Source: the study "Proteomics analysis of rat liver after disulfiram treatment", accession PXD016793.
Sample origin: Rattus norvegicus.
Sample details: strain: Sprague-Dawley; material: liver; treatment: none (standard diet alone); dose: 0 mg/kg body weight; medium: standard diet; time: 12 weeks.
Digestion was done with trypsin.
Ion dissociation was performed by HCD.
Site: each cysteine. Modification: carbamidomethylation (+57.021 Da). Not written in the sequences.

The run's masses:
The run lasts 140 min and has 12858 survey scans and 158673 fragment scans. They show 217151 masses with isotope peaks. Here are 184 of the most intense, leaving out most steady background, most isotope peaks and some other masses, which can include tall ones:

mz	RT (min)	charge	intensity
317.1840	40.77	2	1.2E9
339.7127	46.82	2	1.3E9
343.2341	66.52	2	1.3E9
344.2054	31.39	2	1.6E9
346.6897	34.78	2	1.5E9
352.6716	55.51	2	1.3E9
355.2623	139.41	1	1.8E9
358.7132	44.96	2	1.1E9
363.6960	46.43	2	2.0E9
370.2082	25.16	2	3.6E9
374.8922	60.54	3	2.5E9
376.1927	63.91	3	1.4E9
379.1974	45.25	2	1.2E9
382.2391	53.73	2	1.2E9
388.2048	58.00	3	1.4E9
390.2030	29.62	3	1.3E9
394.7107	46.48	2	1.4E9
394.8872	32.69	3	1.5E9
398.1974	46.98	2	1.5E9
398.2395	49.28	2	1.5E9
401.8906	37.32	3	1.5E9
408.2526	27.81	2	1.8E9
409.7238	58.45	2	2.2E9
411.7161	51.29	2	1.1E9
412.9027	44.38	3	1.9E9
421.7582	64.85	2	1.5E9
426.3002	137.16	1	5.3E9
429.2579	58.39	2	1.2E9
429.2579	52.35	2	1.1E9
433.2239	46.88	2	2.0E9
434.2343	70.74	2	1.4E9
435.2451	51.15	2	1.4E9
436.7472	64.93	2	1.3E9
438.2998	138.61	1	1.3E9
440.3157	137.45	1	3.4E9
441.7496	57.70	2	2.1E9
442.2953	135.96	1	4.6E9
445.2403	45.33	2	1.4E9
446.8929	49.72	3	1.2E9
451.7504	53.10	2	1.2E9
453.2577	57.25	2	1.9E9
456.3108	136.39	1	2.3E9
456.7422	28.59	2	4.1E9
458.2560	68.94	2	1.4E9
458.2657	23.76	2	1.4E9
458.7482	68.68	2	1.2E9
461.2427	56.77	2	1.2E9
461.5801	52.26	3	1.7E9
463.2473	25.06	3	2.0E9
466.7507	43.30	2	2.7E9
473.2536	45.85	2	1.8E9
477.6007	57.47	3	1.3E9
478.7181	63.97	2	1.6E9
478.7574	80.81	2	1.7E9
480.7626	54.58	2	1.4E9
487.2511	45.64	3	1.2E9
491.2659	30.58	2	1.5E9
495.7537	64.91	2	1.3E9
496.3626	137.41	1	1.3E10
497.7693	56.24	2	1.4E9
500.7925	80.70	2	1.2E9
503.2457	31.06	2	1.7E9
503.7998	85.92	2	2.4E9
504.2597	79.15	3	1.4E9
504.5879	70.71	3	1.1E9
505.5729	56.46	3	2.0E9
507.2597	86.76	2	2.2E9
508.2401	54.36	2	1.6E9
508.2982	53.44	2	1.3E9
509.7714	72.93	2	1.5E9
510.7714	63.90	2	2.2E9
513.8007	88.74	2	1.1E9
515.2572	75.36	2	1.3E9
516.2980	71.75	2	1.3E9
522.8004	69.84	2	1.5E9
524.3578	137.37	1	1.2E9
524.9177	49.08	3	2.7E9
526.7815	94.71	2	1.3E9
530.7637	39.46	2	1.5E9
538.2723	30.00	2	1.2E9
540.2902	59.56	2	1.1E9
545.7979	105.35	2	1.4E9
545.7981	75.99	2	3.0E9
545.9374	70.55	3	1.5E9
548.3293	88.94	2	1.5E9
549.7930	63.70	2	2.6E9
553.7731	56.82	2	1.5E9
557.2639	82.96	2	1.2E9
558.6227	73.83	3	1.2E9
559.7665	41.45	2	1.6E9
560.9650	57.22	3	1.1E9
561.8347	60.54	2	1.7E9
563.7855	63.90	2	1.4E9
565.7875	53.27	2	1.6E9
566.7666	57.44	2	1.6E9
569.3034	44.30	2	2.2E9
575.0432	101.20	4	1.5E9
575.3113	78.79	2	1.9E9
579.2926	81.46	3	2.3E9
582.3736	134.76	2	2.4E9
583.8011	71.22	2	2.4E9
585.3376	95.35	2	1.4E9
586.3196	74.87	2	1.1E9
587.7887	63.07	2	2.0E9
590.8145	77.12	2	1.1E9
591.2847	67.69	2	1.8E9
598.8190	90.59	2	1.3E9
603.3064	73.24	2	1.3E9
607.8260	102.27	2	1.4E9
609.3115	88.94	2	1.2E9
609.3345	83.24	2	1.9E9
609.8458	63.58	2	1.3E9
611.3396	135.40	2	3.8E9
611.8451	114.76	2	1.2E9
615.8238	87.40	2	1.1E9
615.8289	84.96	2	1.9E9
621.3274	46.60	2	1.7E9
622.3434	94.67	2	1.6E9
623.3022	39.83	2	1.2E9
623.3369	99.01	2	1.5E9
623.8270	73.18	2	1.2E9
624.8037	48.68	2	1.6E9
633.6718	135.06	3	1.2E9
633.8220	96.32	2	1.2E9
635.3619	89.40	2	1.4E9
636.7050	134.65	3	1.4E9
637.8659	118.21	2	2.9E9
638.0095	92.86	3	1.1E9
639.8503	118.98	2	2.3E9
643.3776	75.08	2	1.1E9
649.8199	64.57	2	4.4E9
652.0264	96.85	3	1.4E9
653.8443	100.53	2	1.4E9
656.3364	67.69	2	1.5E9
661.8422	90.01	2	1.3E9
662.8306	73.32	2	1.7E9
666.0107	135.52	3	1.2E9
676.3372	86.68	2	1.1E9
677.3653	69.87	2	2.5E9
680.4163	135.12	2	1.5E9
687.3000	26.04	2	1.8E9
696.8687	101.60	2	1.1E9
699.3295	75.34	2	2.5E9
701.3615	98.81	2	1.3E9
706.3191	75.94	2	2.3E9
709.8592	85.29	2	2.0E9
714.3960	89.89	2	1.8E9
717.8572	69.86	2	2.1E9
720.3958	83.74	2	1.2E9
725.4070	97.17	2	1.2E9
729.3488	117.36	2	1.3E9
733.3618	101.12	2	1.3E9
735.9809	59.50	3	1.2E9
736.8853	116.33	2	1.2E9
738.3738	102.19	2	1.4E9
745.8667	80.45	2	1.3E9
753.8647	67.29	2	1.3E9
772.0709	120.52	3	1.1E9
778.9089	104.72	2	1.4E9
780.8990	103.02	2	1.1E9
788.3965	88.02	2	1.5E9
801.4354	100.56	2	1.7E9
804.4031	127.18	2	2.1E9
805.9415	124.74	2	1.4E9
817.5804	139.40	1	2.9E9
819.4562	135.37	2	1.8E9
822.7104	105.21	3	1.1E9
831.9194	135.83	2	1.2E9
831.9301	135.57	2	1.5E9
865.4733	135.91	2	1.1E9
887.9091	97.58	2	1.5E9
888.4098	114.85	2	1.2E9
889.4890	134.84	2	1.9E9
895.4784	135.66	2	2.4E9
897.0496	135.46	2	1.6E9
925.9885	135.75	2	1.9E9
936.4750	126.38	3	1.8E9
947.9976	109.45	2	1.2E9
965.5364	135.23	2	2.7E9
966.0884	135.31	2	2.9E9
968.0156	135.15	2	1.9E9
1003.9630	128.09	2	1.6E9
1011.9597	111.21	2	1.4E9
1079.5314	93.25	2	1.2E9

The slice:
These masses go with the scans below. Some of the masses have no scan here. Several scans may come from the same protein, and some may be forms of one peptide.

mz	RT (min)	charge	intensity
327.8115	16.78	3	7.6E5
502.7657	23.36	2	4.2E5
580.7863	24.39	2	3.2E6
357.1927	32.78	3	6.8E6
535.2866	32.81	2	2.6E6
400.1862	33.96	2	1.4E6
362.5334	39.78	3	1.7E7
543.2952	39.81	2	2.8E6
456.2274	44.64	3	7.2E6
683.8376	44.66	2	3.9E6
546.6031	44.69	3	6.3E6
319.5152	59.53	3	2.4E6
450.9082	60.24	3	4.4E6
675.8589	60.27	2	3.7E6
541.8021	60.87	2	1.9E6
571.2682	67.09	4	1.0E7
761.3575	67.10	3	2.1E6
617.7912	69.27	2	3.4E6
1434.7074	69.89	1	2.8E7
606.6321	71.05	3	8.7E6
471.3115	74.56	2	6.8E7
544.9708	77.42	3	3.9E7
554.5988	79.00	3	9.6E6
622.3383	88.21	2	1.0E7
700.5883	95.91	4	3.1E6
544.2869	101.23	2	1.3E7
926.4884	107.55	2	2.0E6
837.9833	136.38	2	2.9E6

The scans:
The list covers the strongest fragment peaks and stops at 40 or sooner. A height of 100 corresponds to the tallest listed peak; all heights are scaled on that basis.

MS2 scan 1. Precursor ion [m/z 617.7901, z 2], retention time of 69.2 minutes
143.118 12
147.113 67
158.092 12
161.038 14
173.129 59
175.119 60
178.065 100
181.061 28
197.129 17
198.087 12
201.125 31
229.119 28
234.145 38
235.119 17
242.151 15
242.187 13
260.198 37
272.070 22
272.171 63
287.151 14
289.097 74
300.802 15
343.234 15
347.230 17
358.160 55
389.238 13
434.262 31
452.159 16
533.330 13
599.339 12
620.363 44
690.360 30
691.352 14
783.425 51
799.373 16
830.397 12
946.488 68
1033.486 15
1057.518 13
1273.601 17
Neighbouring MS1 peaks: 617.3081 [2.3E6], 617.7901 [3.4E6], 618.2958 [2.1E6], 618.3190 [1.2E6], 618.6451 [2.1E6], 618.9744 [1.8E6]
Peptide: CQYYSVSLSK
Conf.: confident, 99%
Protein: Dipeptidyl peptidase 4 (Dpp4, P14740)
Assignments: y1 (147.113), y2 (234.145), y3 (347.230), y4 (434.262), y5 (533.330), y6 (620.363), y7 (783.425), y8 (946.488), b2 (289.097), b3 (452.159), y9-NH3 (1057.518), b2-NH3 (272.070)

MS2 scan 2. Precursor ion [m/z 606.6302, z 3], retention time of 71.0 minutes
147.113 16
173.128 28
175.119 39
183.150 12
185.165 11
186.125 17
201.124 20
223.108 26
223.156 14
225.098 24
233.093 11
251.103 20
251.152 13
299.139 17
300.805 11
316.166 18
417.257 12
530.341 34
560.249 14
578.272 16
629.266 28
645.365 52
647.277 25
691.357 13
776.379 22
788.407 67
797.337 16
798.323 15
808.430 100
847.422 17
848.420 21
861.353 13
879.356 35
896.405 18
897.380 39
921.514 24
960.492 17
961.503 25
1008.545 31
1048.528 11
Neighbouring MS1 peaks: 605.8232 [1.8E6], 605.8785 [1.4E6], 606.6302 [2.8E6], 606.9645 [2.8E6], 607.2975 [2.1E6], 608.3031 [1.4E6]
Peptide: HSYTASYSIYDLNKR
Conf.: confident, 99%
Protein: Dipeptidyl peptidase 4 (Dpp4, P14740)
Assignments: y1 (175.119), y3 (417.257), y4 (530.341), y5 (645.365), y6 (808.430), y7 (921.514), y8 (1008.545), b2 (225.098), b5 (560.249), b6 (647.277), b8 (897.380), b6-H2O (629.266), b8-H2O (879.356), internal-SI-CO (173.128), internal-SI (201.124), internal-SY-CO (223.108), internal-SY-H2O (233.093), internal-SY (251.103)

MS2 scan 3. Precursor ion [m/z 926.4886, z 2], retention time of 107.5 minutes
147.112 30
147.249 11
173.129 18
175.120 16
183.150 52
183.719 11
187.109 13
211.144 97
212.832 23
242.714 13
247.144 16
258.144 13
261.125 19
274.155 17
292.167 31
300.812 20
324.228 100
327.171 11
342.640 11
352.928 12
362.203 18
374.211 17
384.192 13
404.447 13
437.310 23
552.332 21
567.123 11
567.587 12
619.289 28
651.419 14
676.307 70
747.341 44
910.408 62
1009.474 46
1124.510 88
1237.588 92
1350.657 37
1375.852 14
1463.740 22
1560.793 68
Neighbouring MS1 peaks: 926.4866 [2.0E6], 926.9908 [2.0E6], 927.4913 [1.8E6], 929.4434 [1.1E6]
Peptide: KYPLLIDVYAGPCSQK
Conf.: confident, 99%
Protein: Dipeptidyl peptidase 4 (Dpp4, P14740)
Assignments: y1 (147.112), y3 (362.203), y5 (619.289), y6 (676.307), y7 (747.341), y8 (910.408), y9 (1009.474), y10 (1124.510), y11 (1237.588), y12 (1350.657), y13 (1463.740), y14 (1560.793), b2 (292.167), y2-NH3 (258.144), b2-H2O (274.155), internal-PL-CO (183.150), internal-PL (211.144), internal-YP (261.125), internal-PLL (324.228), internal-PLLI (437.310)

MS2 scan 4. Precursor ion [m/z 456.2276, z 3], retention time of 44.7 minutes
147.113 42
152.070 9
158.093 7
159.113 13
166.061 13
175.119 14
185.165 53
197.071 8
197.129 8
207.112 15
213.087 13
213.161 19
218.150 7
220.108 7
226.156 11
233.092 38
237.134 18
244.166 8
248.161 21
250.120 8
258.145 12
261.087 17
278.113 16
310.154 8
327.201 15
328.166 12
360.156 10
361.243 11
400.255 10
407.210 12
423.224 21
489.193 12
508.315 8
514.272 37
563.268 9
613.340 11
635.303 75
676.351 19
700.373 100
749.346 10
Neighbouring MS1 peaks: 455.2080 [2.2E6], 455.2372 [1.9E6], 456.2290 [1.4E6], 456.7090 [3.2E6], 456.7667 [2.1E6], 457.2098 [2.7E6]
Peptide: KPEQDCTFITK
Conf.: probable, 90%
Protein: a variant or close relative of Dipeptidyl peptidase 4 (Dpp4, P14740)
Assignments: y1 (147.113), y2 (248.161), y3 (361.243), y4 (508.315), b2 (226.156), a3 (327.201)

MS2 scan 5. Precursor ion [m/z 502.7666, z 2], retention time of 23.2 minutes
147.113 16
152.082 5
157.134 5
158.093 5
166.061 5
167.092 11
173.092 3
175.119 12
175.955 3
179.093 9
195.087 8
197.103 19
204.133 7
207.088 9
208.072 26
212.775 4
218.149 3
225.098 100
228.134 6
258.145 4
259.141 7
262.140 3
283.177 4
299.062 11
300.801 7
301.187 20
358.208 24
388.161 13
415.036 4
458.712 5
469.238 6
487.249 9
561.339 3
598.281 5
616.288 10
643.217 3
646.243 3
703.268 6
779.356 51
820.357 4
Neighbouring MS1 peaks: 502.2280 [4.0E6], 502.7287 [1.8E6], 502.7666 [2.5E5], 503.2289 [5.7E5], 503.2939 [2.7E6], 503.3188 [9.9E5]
Peptide: TAKGEEEIK
Conf.: confident, 98%
Protein: Pleckstrin homology domain interacting protein (Phip, F1M3B3)
Assignments: y1 (147.113), b2 (173.092), b3 (301.187), b4 (358.208), b5 (487.249), b6 (616.288), b3-H2O (283.177), b5-H2O (469.238), b6-H2O (598.281)
Another precursor seems to contribute: SHYEEGPGK [z=2] - y2 (204.133), b2 (225.098), b3 (388.161), b5 (646.243), b6 (703.268), y7 (779.356)

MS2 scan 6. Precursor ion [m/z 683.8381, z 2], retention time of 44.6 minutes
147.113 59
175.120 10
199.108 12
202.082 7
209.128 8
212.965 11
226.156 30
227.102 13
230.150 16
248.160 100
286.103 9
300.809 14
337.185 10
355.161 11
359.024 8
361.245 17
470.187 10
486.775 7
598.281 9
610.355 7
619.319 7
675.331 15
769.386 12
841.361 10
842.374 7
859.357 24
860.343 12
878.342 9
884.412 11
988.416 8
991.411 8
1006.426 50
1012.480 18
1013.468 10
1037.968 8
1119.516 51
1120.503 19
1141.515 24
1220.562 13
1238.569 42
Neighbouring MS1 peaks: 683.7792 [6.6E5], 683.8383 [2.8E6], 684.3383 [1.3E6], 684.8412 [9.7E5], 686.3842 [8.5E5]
The same neutral mass as scan 4, in a different charge state and at about the same time. Shared peaks include scan 4's b2, y1, y2 and y3.
Peptide: KPEQDCTFITK
Conf.: confident, 99%
Protein: a variant or close relative of Dipeptidyl peptidase 4 (Dpp4, P14740)
Assignments: y1 (147.113), y2 (248.160), y3 (361.245), y6 (769.386), y7 (884.412), y8 (1012.480), y9 (1141.515), y10 (1238.569), b2 (226.156), b5 (598.281), b7 (859.357), b8 (1006.426), b9 (1119.516), b10 (1220.562), y2-H2O (230.150), b2-NH3 (209.128), b3-H2O (337.185), b7-H2O (841.361), b8-H2O (988.416), precursor-NH3(2+) (675.331), internal-PE-CO (199.108), internal-PE (227.102), internal-PEQ (355.161), internal-PEQD (470.187)

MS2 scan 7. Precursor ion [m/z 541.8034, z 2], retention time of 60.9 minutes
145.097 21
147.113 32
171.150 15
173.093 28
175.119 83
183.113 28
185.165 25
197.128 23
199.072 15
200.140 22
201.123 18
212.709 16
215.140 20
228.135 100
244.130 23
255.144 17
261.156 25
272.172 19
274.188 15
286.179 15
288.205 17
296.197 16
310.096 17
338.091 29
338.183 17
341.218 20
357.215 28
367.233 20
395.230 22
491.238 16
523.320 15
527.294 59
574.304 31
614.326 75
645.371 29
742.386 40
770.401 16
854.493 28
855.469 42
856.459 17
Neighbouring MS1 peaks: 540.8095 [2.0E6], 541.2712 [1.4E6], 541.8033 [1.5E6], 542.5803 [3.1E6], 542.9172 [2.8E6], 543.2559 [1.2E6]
Peptide: LNLQSPGTPR
Conf.: confident, 99%
Protein: DIS3-like exonuclease 2 (Dis3l2, A0A0G2K6W6)
Assignments: y1 (175.119), y2 (272.172), y5 (527.294), y6 (614.326), y7 (742.386), y8 (855.469), b2 (228.135), b3 (341.218), y2-NH3 (255.144), a2 (200.140)

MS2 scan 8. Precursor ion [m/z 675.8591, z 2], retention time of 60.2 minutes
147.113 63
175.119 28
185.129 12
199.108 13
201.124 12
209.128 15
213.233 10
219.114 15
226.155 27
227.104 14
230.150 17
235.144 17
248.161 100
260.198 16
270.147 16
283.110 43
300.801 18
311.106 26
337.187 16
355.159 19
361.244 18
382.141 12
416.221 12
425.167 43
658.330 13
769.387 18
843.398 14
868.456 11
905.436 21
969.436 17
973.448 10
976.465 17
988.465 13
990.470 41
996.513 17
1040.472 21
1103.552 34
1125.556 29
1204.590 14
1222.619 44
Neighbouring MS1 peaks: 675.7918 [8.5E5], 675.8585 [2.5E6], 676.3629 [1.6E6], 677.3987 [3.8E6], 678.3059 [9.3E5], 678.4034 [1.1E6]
Peptide: KPEQVCTFITK
Conf.: confident, 99%
Protein: Dipeptidyl peptidase 4 (Dpp4, P14740)
Assignments: y1 (147.113), y2 (248.161), y3 (361.244), y6 (769.387), y7 (868.456), y8 (996.513), y9 (1125.556), y10 (1222.619), b2 (226.155), b7 (843.398), b8 (990.470), b9 (1103.552), b10 (1204.590), y2-H2O (230.150), b2-NH3 (209.128), b3-H2O (337.187), b8-NH3 (973.448), internal-PE-CO (199.108), internal-PE (227.104), internal-PEQ (355.159)

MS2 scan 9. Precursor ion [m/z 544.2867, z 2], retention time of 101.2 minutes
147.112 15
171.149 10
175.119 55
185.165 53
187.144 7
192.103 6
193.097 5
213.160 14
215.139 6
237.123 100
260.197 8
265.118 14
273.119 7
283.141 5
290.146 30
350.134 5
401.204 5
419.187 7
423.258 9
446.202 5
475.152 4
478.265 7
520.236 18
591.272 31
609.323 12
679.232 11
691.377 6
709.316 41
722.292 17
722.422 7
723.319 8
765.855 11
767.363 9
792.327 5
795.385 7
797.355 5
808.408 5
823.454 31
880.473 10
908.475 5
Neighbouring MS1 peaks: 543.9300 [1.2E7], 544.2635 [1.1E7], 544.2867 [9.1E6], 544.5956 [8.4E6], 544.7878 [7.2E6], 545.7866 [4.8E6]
Peptide: TYTLADYLK
Conf.: confident, 99%
Protein: Dipeptidyl peptidase 4 (Dpp4, P14740)
Assignments: y1 (147.112), y2 (260.197), y3 (423.258), y5 (609.323), y7 (823.454), b2 (265.118), a2 (237.123), internal-ADY (350.134), internal-TLAD (401.204)

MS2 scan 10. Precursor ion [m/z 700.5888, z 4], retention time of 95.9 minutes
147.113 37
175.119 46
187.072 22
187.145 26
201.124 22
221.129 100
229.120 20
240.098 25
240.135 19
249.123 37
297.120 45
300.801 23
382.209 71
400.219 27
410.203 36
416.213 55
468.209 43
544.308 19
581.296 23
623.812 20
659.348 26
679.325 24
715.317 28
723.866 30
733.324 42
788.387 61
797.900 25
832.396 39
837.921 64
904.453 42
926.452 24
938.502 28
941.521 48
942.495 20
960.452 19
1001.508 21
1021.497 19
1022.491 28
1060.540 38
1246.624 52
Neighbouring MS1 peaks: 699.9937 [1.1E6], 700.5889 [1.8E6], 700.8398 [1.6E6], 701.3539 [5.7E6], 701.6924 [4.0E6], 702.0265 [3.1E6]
Peptide: EHHLSEVQNMASEEKLEQVLSSM[Oxidation]K
Conf.: probable, 90%
Protein: Isocitrate dehydrogenase [NAD] subunit beta, mitochondrial (Idh3B, Q68FX0)
Assignments: y1 (147.113), y4 (468.209), y5 (581.296), y14(2+) (797.900), b6 (733.324), b7 (832.396), b8 (960.452), b6-H2O (715.317)

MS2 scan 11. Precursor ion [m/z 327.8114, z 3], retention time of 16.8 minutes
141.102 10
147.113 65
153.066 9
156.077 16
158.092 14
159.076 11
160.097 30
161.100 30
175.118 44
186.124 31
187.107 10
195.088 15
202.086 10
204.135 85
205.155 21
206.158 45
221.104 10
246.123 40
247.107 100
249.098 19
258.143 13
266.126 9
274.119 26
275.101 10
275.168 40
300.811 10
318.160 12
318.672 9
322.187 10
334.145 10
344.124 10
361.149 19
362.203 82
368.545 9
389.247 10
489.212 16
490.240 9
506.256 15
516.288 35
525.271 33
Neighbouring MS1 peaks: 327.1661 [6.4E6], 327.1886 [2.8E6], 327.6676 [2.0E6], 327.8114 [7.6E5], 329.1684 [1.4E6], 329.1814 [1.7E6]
Peptide: no confident match

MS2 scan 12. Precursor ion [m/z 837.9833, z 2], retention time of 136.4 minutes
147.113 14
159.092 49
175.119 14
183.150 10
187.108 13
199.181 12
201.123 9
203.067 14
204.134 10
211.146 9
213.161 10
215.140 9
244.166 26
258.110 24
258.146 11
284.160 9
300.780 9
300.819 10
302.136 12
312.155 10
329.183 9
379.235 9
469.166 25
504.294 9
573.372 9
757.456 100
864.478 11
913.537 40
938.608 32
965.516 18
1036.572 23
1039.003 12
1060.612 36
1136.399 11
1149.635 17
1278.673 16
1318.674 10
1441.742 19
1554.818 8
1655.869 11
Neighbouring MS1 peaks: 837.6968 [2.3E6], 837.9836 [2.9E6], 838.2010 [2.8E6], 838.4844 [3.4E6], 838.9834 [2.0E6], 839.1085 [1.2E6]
Peptide: not identified

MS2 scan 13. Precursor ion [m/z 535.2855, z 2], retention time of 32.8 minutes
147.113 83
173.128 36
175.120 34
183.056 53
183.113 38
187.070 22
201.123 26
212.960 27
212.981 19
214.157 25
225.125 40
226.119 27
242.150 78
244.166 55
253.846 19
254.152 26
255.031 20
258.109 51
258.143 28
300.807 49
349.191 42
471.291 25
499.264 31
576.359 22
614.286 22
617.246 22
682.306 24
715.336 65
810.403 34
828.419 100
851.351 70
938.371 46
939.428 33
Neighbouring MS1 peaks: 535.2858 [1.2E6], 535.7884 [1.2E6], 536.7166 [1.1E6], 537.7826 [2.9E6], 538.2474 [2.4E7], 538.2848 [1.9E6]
Peptide: IQLTDHTNK
Conf.: confident, 99%
Protein: Dipeptidyl peptidase 4 (Dpp4, P14740)
Assignments: y1 (147.113), y4 (499.264), y5 (614.286), y6 (715.336), y7 (828.419), b2 (242.150), y7-H2O (810.403), b2-NH3 (225.125), a2 (214.157)

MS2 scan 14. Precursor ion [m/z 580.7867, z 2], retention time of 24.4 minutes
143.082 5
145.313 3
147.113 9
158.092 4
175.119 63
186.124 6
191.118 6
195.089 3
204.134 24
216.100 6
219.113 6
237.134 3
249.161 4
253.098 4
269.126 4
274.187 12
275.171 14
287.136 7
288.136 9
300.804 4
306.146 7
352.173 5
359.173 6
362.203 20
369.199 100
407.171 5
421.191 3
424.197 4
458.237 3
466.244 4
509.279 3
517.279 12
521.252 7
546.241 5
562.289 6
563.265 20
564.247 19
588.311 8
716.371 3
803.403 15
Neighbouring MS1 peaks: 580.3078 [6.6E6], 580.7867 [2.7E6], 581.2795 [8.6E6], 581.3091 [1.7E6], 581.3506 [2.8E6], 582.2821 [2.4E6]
Peptide: AASQSQAQDVR
Conf.: confident, 99%
Protein: Isocitrate dehydrogenase [NAD] subunit beta, mitochondrial (Idh3B, Q68FX0)
Assignments: y1 (175.119), y2 (274.187), y4 (517.279), y5 (588.311), y6 (716.371), y7 (803.403), b2 (143.082), y1-NH3 (158.092), internal-ASQ-H2O (269.126), internal-ASQ (287.136)

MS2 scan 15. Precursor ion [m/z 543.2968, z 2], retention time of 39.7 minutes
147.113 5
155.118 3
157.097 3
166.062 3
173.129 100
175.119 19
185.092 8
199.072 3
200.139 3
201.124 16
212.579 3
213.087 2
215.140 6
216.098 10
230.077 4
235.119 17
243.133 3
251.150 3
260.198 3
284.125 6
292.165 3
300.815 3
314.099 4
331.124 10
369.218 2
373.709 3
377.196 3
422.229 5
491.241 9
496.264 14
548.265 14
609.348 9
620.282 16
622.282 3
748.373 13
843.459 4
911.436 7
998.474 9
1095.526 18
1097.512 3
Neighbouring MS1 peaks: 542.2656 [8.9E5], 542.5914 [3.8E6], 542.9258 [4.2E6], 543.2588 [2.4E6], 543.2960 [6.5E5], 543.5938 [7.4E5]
Peptide: IEPHLPSHR
Conf.: confident, 98%
Protein: Dipeptidyl peptidase 4 (Dpp4, P14740)
Assignments: y1 (175.119), y4 (496.264), y5 (609.348), y6(2+) (373.709), y7 (843.459), y7(2+) (422.229), b2 (243.133), a2 (215.140)
Another precursor seems to contribute: TVTNDPSYKENAMR [z=3] - b2 (201.124), y3 (377.196), y4 (491.241), y5 (620.282), y7 (911.436), y8 (998.474), y9 (1095.526)

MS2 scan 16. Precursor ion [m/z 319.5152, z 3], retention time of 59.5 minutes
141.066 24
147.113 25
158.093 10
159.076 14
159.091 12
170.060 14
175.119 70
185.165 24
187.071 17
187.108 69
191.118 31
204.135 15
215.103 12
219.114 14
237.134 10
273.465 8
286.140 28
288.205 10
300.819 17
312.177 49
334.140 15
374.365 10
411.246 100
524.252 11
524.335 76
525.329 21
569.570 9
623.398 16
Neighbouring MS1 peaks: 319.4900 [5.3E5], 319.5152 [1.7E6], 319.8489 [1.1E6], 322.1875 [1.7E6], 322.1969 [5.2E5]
Peptide: FADVIVHR
Conf.: confident, 99%
Protein: DIS3-like exonuclease 2 (Dis3l2, A0A0G2K6W6)
Assignments: y1 (175.119), y2 (312.177), y3 (411.246), y4 (524.335), y5 (623.398), b2 (219.114), b3 (334.140), y1-NH3 (158.093), a2 (191.118), internal-AD-CO (159.076), internal-AD (187.071), internal-DV-CO (187.108), internal-DV (215.103), internal-VH (237.134), internal-ADV (286.140)

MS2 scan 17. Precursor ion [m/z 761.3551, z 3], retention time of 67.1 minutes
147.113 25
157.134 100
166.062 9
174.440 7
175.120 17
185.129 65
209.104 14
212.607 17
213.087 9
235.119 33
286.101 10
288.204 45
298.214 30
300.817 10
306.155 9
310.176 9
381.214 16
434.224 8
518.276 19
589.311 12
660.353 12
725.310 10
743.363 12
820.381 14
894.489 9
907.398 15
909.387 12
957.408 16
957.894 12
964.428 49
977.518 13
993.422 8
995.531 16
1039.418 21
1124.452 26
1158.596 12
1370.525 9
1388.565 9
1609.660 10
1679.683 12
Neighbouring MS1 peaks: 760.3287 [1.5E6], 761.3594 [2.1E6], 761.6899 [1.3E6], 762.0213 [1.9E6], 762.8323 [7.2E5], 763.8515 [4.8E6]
Peptide: AIIAPHAGYTYCGSCAAHAYK
Conf.: confident, 99%
Protein: Protein MEMO1 (Memo1, Q4QQR9)
Assignments: y1 (147.113), y2 (310.176), y3 (381.214), y4 (518.276), y5 (589.311), y6 (660.353), y7 (820.381), y8 (907.398), y9 (964.428), y10 (1124.452), y12 (1388.565), y15 (1679.683), y17(2+) (957.408), b2 (185.129), b3 (298.214), b9 (894.489), b10 (995.531), b11 (1158.596), b10-H2O (977.518), a2 (157.134), internal-HA (209.104), internal-PH (235.119), internal-APH (306.155)

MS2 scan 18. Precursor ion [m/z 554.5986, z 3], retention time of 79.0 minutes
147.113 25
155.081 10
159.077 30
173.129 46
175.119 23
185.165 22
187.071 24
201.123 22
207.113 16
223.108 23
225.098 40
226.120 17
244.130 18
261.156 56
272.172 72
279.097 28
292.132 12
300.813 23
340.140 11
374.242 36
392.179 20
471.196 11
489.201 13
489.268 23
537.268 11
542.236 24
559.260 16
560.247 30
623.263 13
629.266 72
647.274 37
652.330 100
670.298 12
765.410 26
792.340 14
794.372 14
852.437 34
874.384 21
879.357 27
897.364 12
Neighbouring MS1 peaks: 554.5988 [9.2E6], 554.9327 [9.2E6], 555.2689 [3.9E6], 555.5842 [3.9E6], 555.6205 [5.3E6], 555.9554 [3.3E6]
Against scan 2, the neutral mass is about 156.09 Da lighter. The peaks in common include scan 2's b2, b5, b6 and b8. Shifted by that mass: scan 2's y3 to 261.156 (y2 here), y4 to 374.242 (y3 here), y5 to 489.268 (y4 here), y6 to 652.330 (y5 here), y7 to 765.410 (y6 here).
Peptide: HSYTASYSIYDLNK
Conf.: confident, 99%
Protein: Dipeptidyl peptidase 4 (Dpp4, P14740)
Assignments: y1 (147.113), y2 (261.156), y3 (374.242), y4 (489.268), y5 (652.330), y6 (765.410), y7 (852.437), b2 (225.098), b4 (489.201), b5 (560.247), b6 (647.274), b8 (897.364), y2-NH3 (244.130), b4-H2O (471.196), b5-H2O (542.236), b6-H2O (629.266), b7-H2O (792.340), b8-H2O (879.357), internal-AS (159.077), internal-SI-CO (173.129), internal-SI (201.123), internal-YD (279.097), internal-IYD (392.179)

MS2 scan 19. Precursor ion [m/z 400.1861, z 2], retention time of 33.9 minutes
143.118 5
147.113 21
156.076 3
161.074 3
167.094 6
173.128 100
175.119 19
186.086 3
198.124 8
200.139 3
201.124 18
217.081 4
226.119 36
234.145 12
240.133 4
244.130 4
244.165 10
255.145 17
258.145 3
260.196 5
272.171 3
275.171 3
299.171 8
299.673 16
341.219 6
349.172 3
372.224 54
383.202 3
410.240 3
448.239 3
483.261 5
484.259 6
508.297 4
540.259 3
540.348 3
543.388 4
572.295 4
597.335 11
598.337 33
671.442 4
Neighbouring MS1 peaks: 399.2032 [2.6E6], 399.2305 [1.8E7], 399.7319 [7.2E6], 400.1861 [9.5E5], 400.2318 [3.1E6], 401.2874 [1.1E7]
Peptide: M[Oxidation]GFVDSK
Conf.: probable, 90%
Protein: Dipeptidyl peptidase 4 (Dpp4, P14740)
Assignments: y1 (147.113), y2 (234.145), y3 (349.172), y4 (448.239)

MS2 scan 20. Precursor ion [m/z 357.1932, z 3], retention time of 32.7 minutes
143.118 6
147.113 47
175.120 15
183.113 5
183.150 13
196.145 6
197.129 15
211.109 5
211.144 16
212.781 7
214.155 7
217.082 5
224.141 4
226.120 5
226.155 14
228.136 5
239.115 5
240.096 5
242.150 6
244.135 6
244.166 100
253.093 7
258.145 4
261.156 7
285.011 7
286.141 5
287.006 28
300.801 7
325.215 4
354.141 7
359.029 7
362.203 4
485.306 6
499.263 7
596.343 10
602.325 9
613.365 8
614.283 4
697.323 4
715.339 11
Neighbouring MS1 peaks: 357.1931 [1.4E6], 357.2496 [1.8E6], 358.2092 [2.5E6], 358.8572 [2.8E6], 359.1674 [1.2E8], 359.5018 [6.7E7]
Same neutral mass as scan 13, in a different charge state and at about the same time. Shared peaks include that scan's b2, y1, y4, y5 and y6.
Peptide: IQLTDHTNK
Conf.: confident, 99%
Protein: Dipeptidyl peptidase 4 (Dpp4, P14740)
Assignments: y1 (147.113), y2 (261.156), y3 (362.203), y4 (499.263), y5 (614.283), y6 (715.339), b2 (242.150), y6-H2O (697.323), b2-H2O (224.141), a2 (214.155), internal-TDH (354.141)

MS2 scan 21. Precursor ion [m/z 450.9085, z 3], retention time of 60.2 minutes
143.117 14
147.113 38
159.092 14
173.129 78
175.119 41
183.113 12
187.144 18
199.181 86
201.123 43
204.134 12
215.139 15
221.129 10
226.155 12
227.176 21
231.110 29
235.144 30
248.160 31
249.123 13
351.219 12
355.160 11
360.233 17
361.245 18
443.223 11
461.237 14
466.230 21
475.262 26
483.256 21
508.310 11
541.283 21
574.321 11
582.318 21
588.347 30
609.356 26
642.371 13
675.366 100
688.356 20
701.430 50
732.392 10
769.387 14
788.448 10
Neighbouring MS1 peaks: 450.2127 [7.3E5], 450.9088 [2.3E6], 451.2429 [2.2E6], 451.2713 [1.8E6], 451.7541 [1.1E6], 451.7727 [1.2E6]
Same neutral mass as scan 8, at another charge and at about the same time. Recurring here: that scan's b2, y1, y2, y3 and y6.
Peptide: KPEQVCTFITK
Conf.: confident, 99%
Protein: Dipeptidyl peptidase 4 (Dpp4, P14740)
Assignments: y1 (147.113), y2 (248.160), y3 (361.245), y4 (508.310), y5 (609.356), y6 (769.387), b2 (226.155), b4 (483.256), b5 (582.318), b4-NH3 (466.230), internal-PEQ (355.160)
Another precursor seems to contribute: LITLEQGK [z=2] - y2 (204.134), b2 (227.176), y4 (461.237), y5 (574.321), y6 (675.366), y7 (788.448)

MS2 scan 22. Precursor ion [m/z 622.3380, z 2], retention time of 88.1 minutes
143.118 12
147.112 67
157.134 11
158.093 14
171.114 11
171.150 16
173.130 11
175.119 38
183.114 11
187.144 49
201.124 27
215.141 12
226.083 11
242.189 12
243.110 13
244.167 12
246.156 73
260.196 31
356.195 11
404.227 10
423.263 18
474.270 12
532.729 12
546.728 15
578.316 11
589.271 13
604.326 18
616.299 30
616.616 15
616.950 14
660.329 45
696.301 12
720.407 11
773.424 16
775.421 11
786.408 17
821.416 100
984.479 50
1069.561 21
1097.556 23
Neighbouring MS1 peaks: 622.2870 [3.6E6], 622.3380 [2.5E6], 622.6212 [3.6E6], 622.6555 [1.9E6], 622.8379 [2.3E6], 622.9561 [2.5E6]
Against scan 9, the neutral mass is about 156.10 Da heavier. The peaks in common include that scan's y1, y2 and y3.
Peptide: RTYTLADYLK
Conf.: possible, 50%
Protein: Dipeptidyl peptidase 4 (Dpp4, P14740), if the peptide is right
Assignments: y1 (147.112), y2 (260.196), y3 (423.263), b7 (821.416), b8 (984.479), b9 (1097.556), y9-H2O (1069.561)

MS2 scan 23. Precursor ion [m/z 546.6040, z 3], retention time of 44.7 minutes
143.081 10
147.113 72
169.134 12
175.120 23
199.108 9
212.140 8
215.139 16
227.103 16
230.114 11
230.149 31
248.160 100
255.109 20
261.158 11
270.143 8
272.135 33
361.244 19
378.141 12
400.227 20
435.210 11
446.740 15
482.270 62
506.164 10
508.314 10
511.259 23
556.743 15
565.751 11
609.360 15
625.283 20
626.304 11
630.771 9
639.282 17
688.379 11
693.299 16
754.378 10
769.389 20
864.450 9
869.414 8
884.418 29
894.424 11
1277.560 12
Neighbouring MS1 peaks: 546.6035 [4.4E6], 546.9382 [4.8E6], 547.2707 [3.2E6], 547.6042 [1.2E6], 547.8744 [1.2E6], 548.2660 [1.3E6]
Against scan 6, this peptide measures about 271.13 Da heavier. Shared peaks include that scan's y1, y2, y3, y6 and y7. Shifted by that mass: that scan's b5 to 869.414 (b7 here), b8 to 1277.560 (b10 here).
Peptide: DRKPEQDCTFITK
Conf.: confident, 99%
Protein: a variant or close relative of Dipeptidyl peptidase 4 (Dpp4, P14740)
Assignments: y1 (147.113), y2 (248.160), y3 (361.244), y4 (508.314), y5 (609.360), y6 (769.389), y7 (884.418), b2 (272.135), b3 (400.227), b6 (754.378), b7 (869.414), b7(2+) (435.210), b9(2+) (565.751), b10 (1277.560), b10(2+) (639.282), y2-H2O (230.149), b2-NH3 (255.109), b9-H2O(2+) (556.743), b10-NH3(2+) (630.771), internal-PE-CO (199.108), internal-IT (215.139), internal-PE (227.103), internal-FI (261.158)

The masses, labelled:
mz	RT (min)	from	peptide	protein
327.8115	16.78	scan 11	unlabelled	-
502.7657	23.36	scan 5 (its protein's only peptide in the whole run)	TAKGEEEIK	Phip (rests on one peptide)
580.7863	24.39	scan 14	AASQSQAQDVR	Idh3B
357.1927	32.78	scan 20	IQLTDHTNK	Dpp4
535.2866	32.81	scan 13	IQLTDHTNK	Dpp4
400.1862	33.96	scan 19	M[Oxidation]GFVDSK	Dpp4
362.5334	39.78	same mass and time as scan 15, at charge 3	IEPHLPSHR	Dpp4
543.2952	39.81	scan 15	IEPHLPSHR	Dpp4
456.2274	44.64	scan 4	KPEQDCTFITK	a variant or close relative of Dpp4
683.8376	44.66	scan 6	KPEQDCTFITK	a variant or close relative of Dpp4
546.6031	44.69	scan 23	DRKPEQDCTFITK	a variant or close relative of Dpp4
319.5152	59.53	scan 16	FADVIVHR	Dis3l2
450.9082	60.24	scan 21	KPEQVCTFITK	Dpp4
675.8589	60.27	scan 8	KPEQVCTFITK	Dpp4
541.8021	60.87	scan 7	LNLQSPGTPR	Dis3l2
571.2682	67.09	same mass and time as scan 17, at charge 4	AIIAPHAGYTYCGSCAAHAYK	Memo1
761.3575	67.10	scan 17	AIIAPHAGYTYCGSCAAHAYK	Memo1
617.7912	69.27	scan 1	CQYYSVSLSK	Dpp4
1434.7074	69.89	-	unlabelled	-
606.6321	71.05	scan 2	HSYTASYSIYDLNKR	Dpp4
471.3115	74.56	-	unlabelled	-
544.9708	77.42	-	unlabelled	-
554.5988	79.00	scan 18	HSYTASYSIYDLNK	Dpp4
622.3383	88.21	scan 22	RTYTLADYLK (uncertain)	Dpp4, if the peptide is right
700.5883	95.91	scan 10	EHHLSEVQNMASEEKLEQVLSSM[Oxidation]K	Idh3B
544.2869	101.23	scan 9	TYTLADYLK	Dpp4
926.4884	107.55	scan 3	KYPLLIDVYAGPCSQK	Dpp4
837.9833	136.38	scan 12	unlabelled	-

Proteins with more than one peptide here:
- Scans 1, 2, 3, 4, 6, 8, 9, 13, 15, 18, 19, 20, 21 and 23: 11 peptides of Dipeptidyl peptidase 4 (Dpp4, P14740) or of its close relatives. Scan 22 may belong here too.
- Scans 7 and 16: 2 peptides of DIS3-like exonuclease 2 (Dis3l2, A0A0G2K6W6). These scans cover residues 8-17 and 718-725 of its 890 residues.
- Scans 10 and 14: 2 peptides of Isocitrate dehydrogenase [NAD] subunit beta, mitochondrial (Idh3B, Q68FX0). These scans cover residues 34-44 and 82-105 of its 385 residues.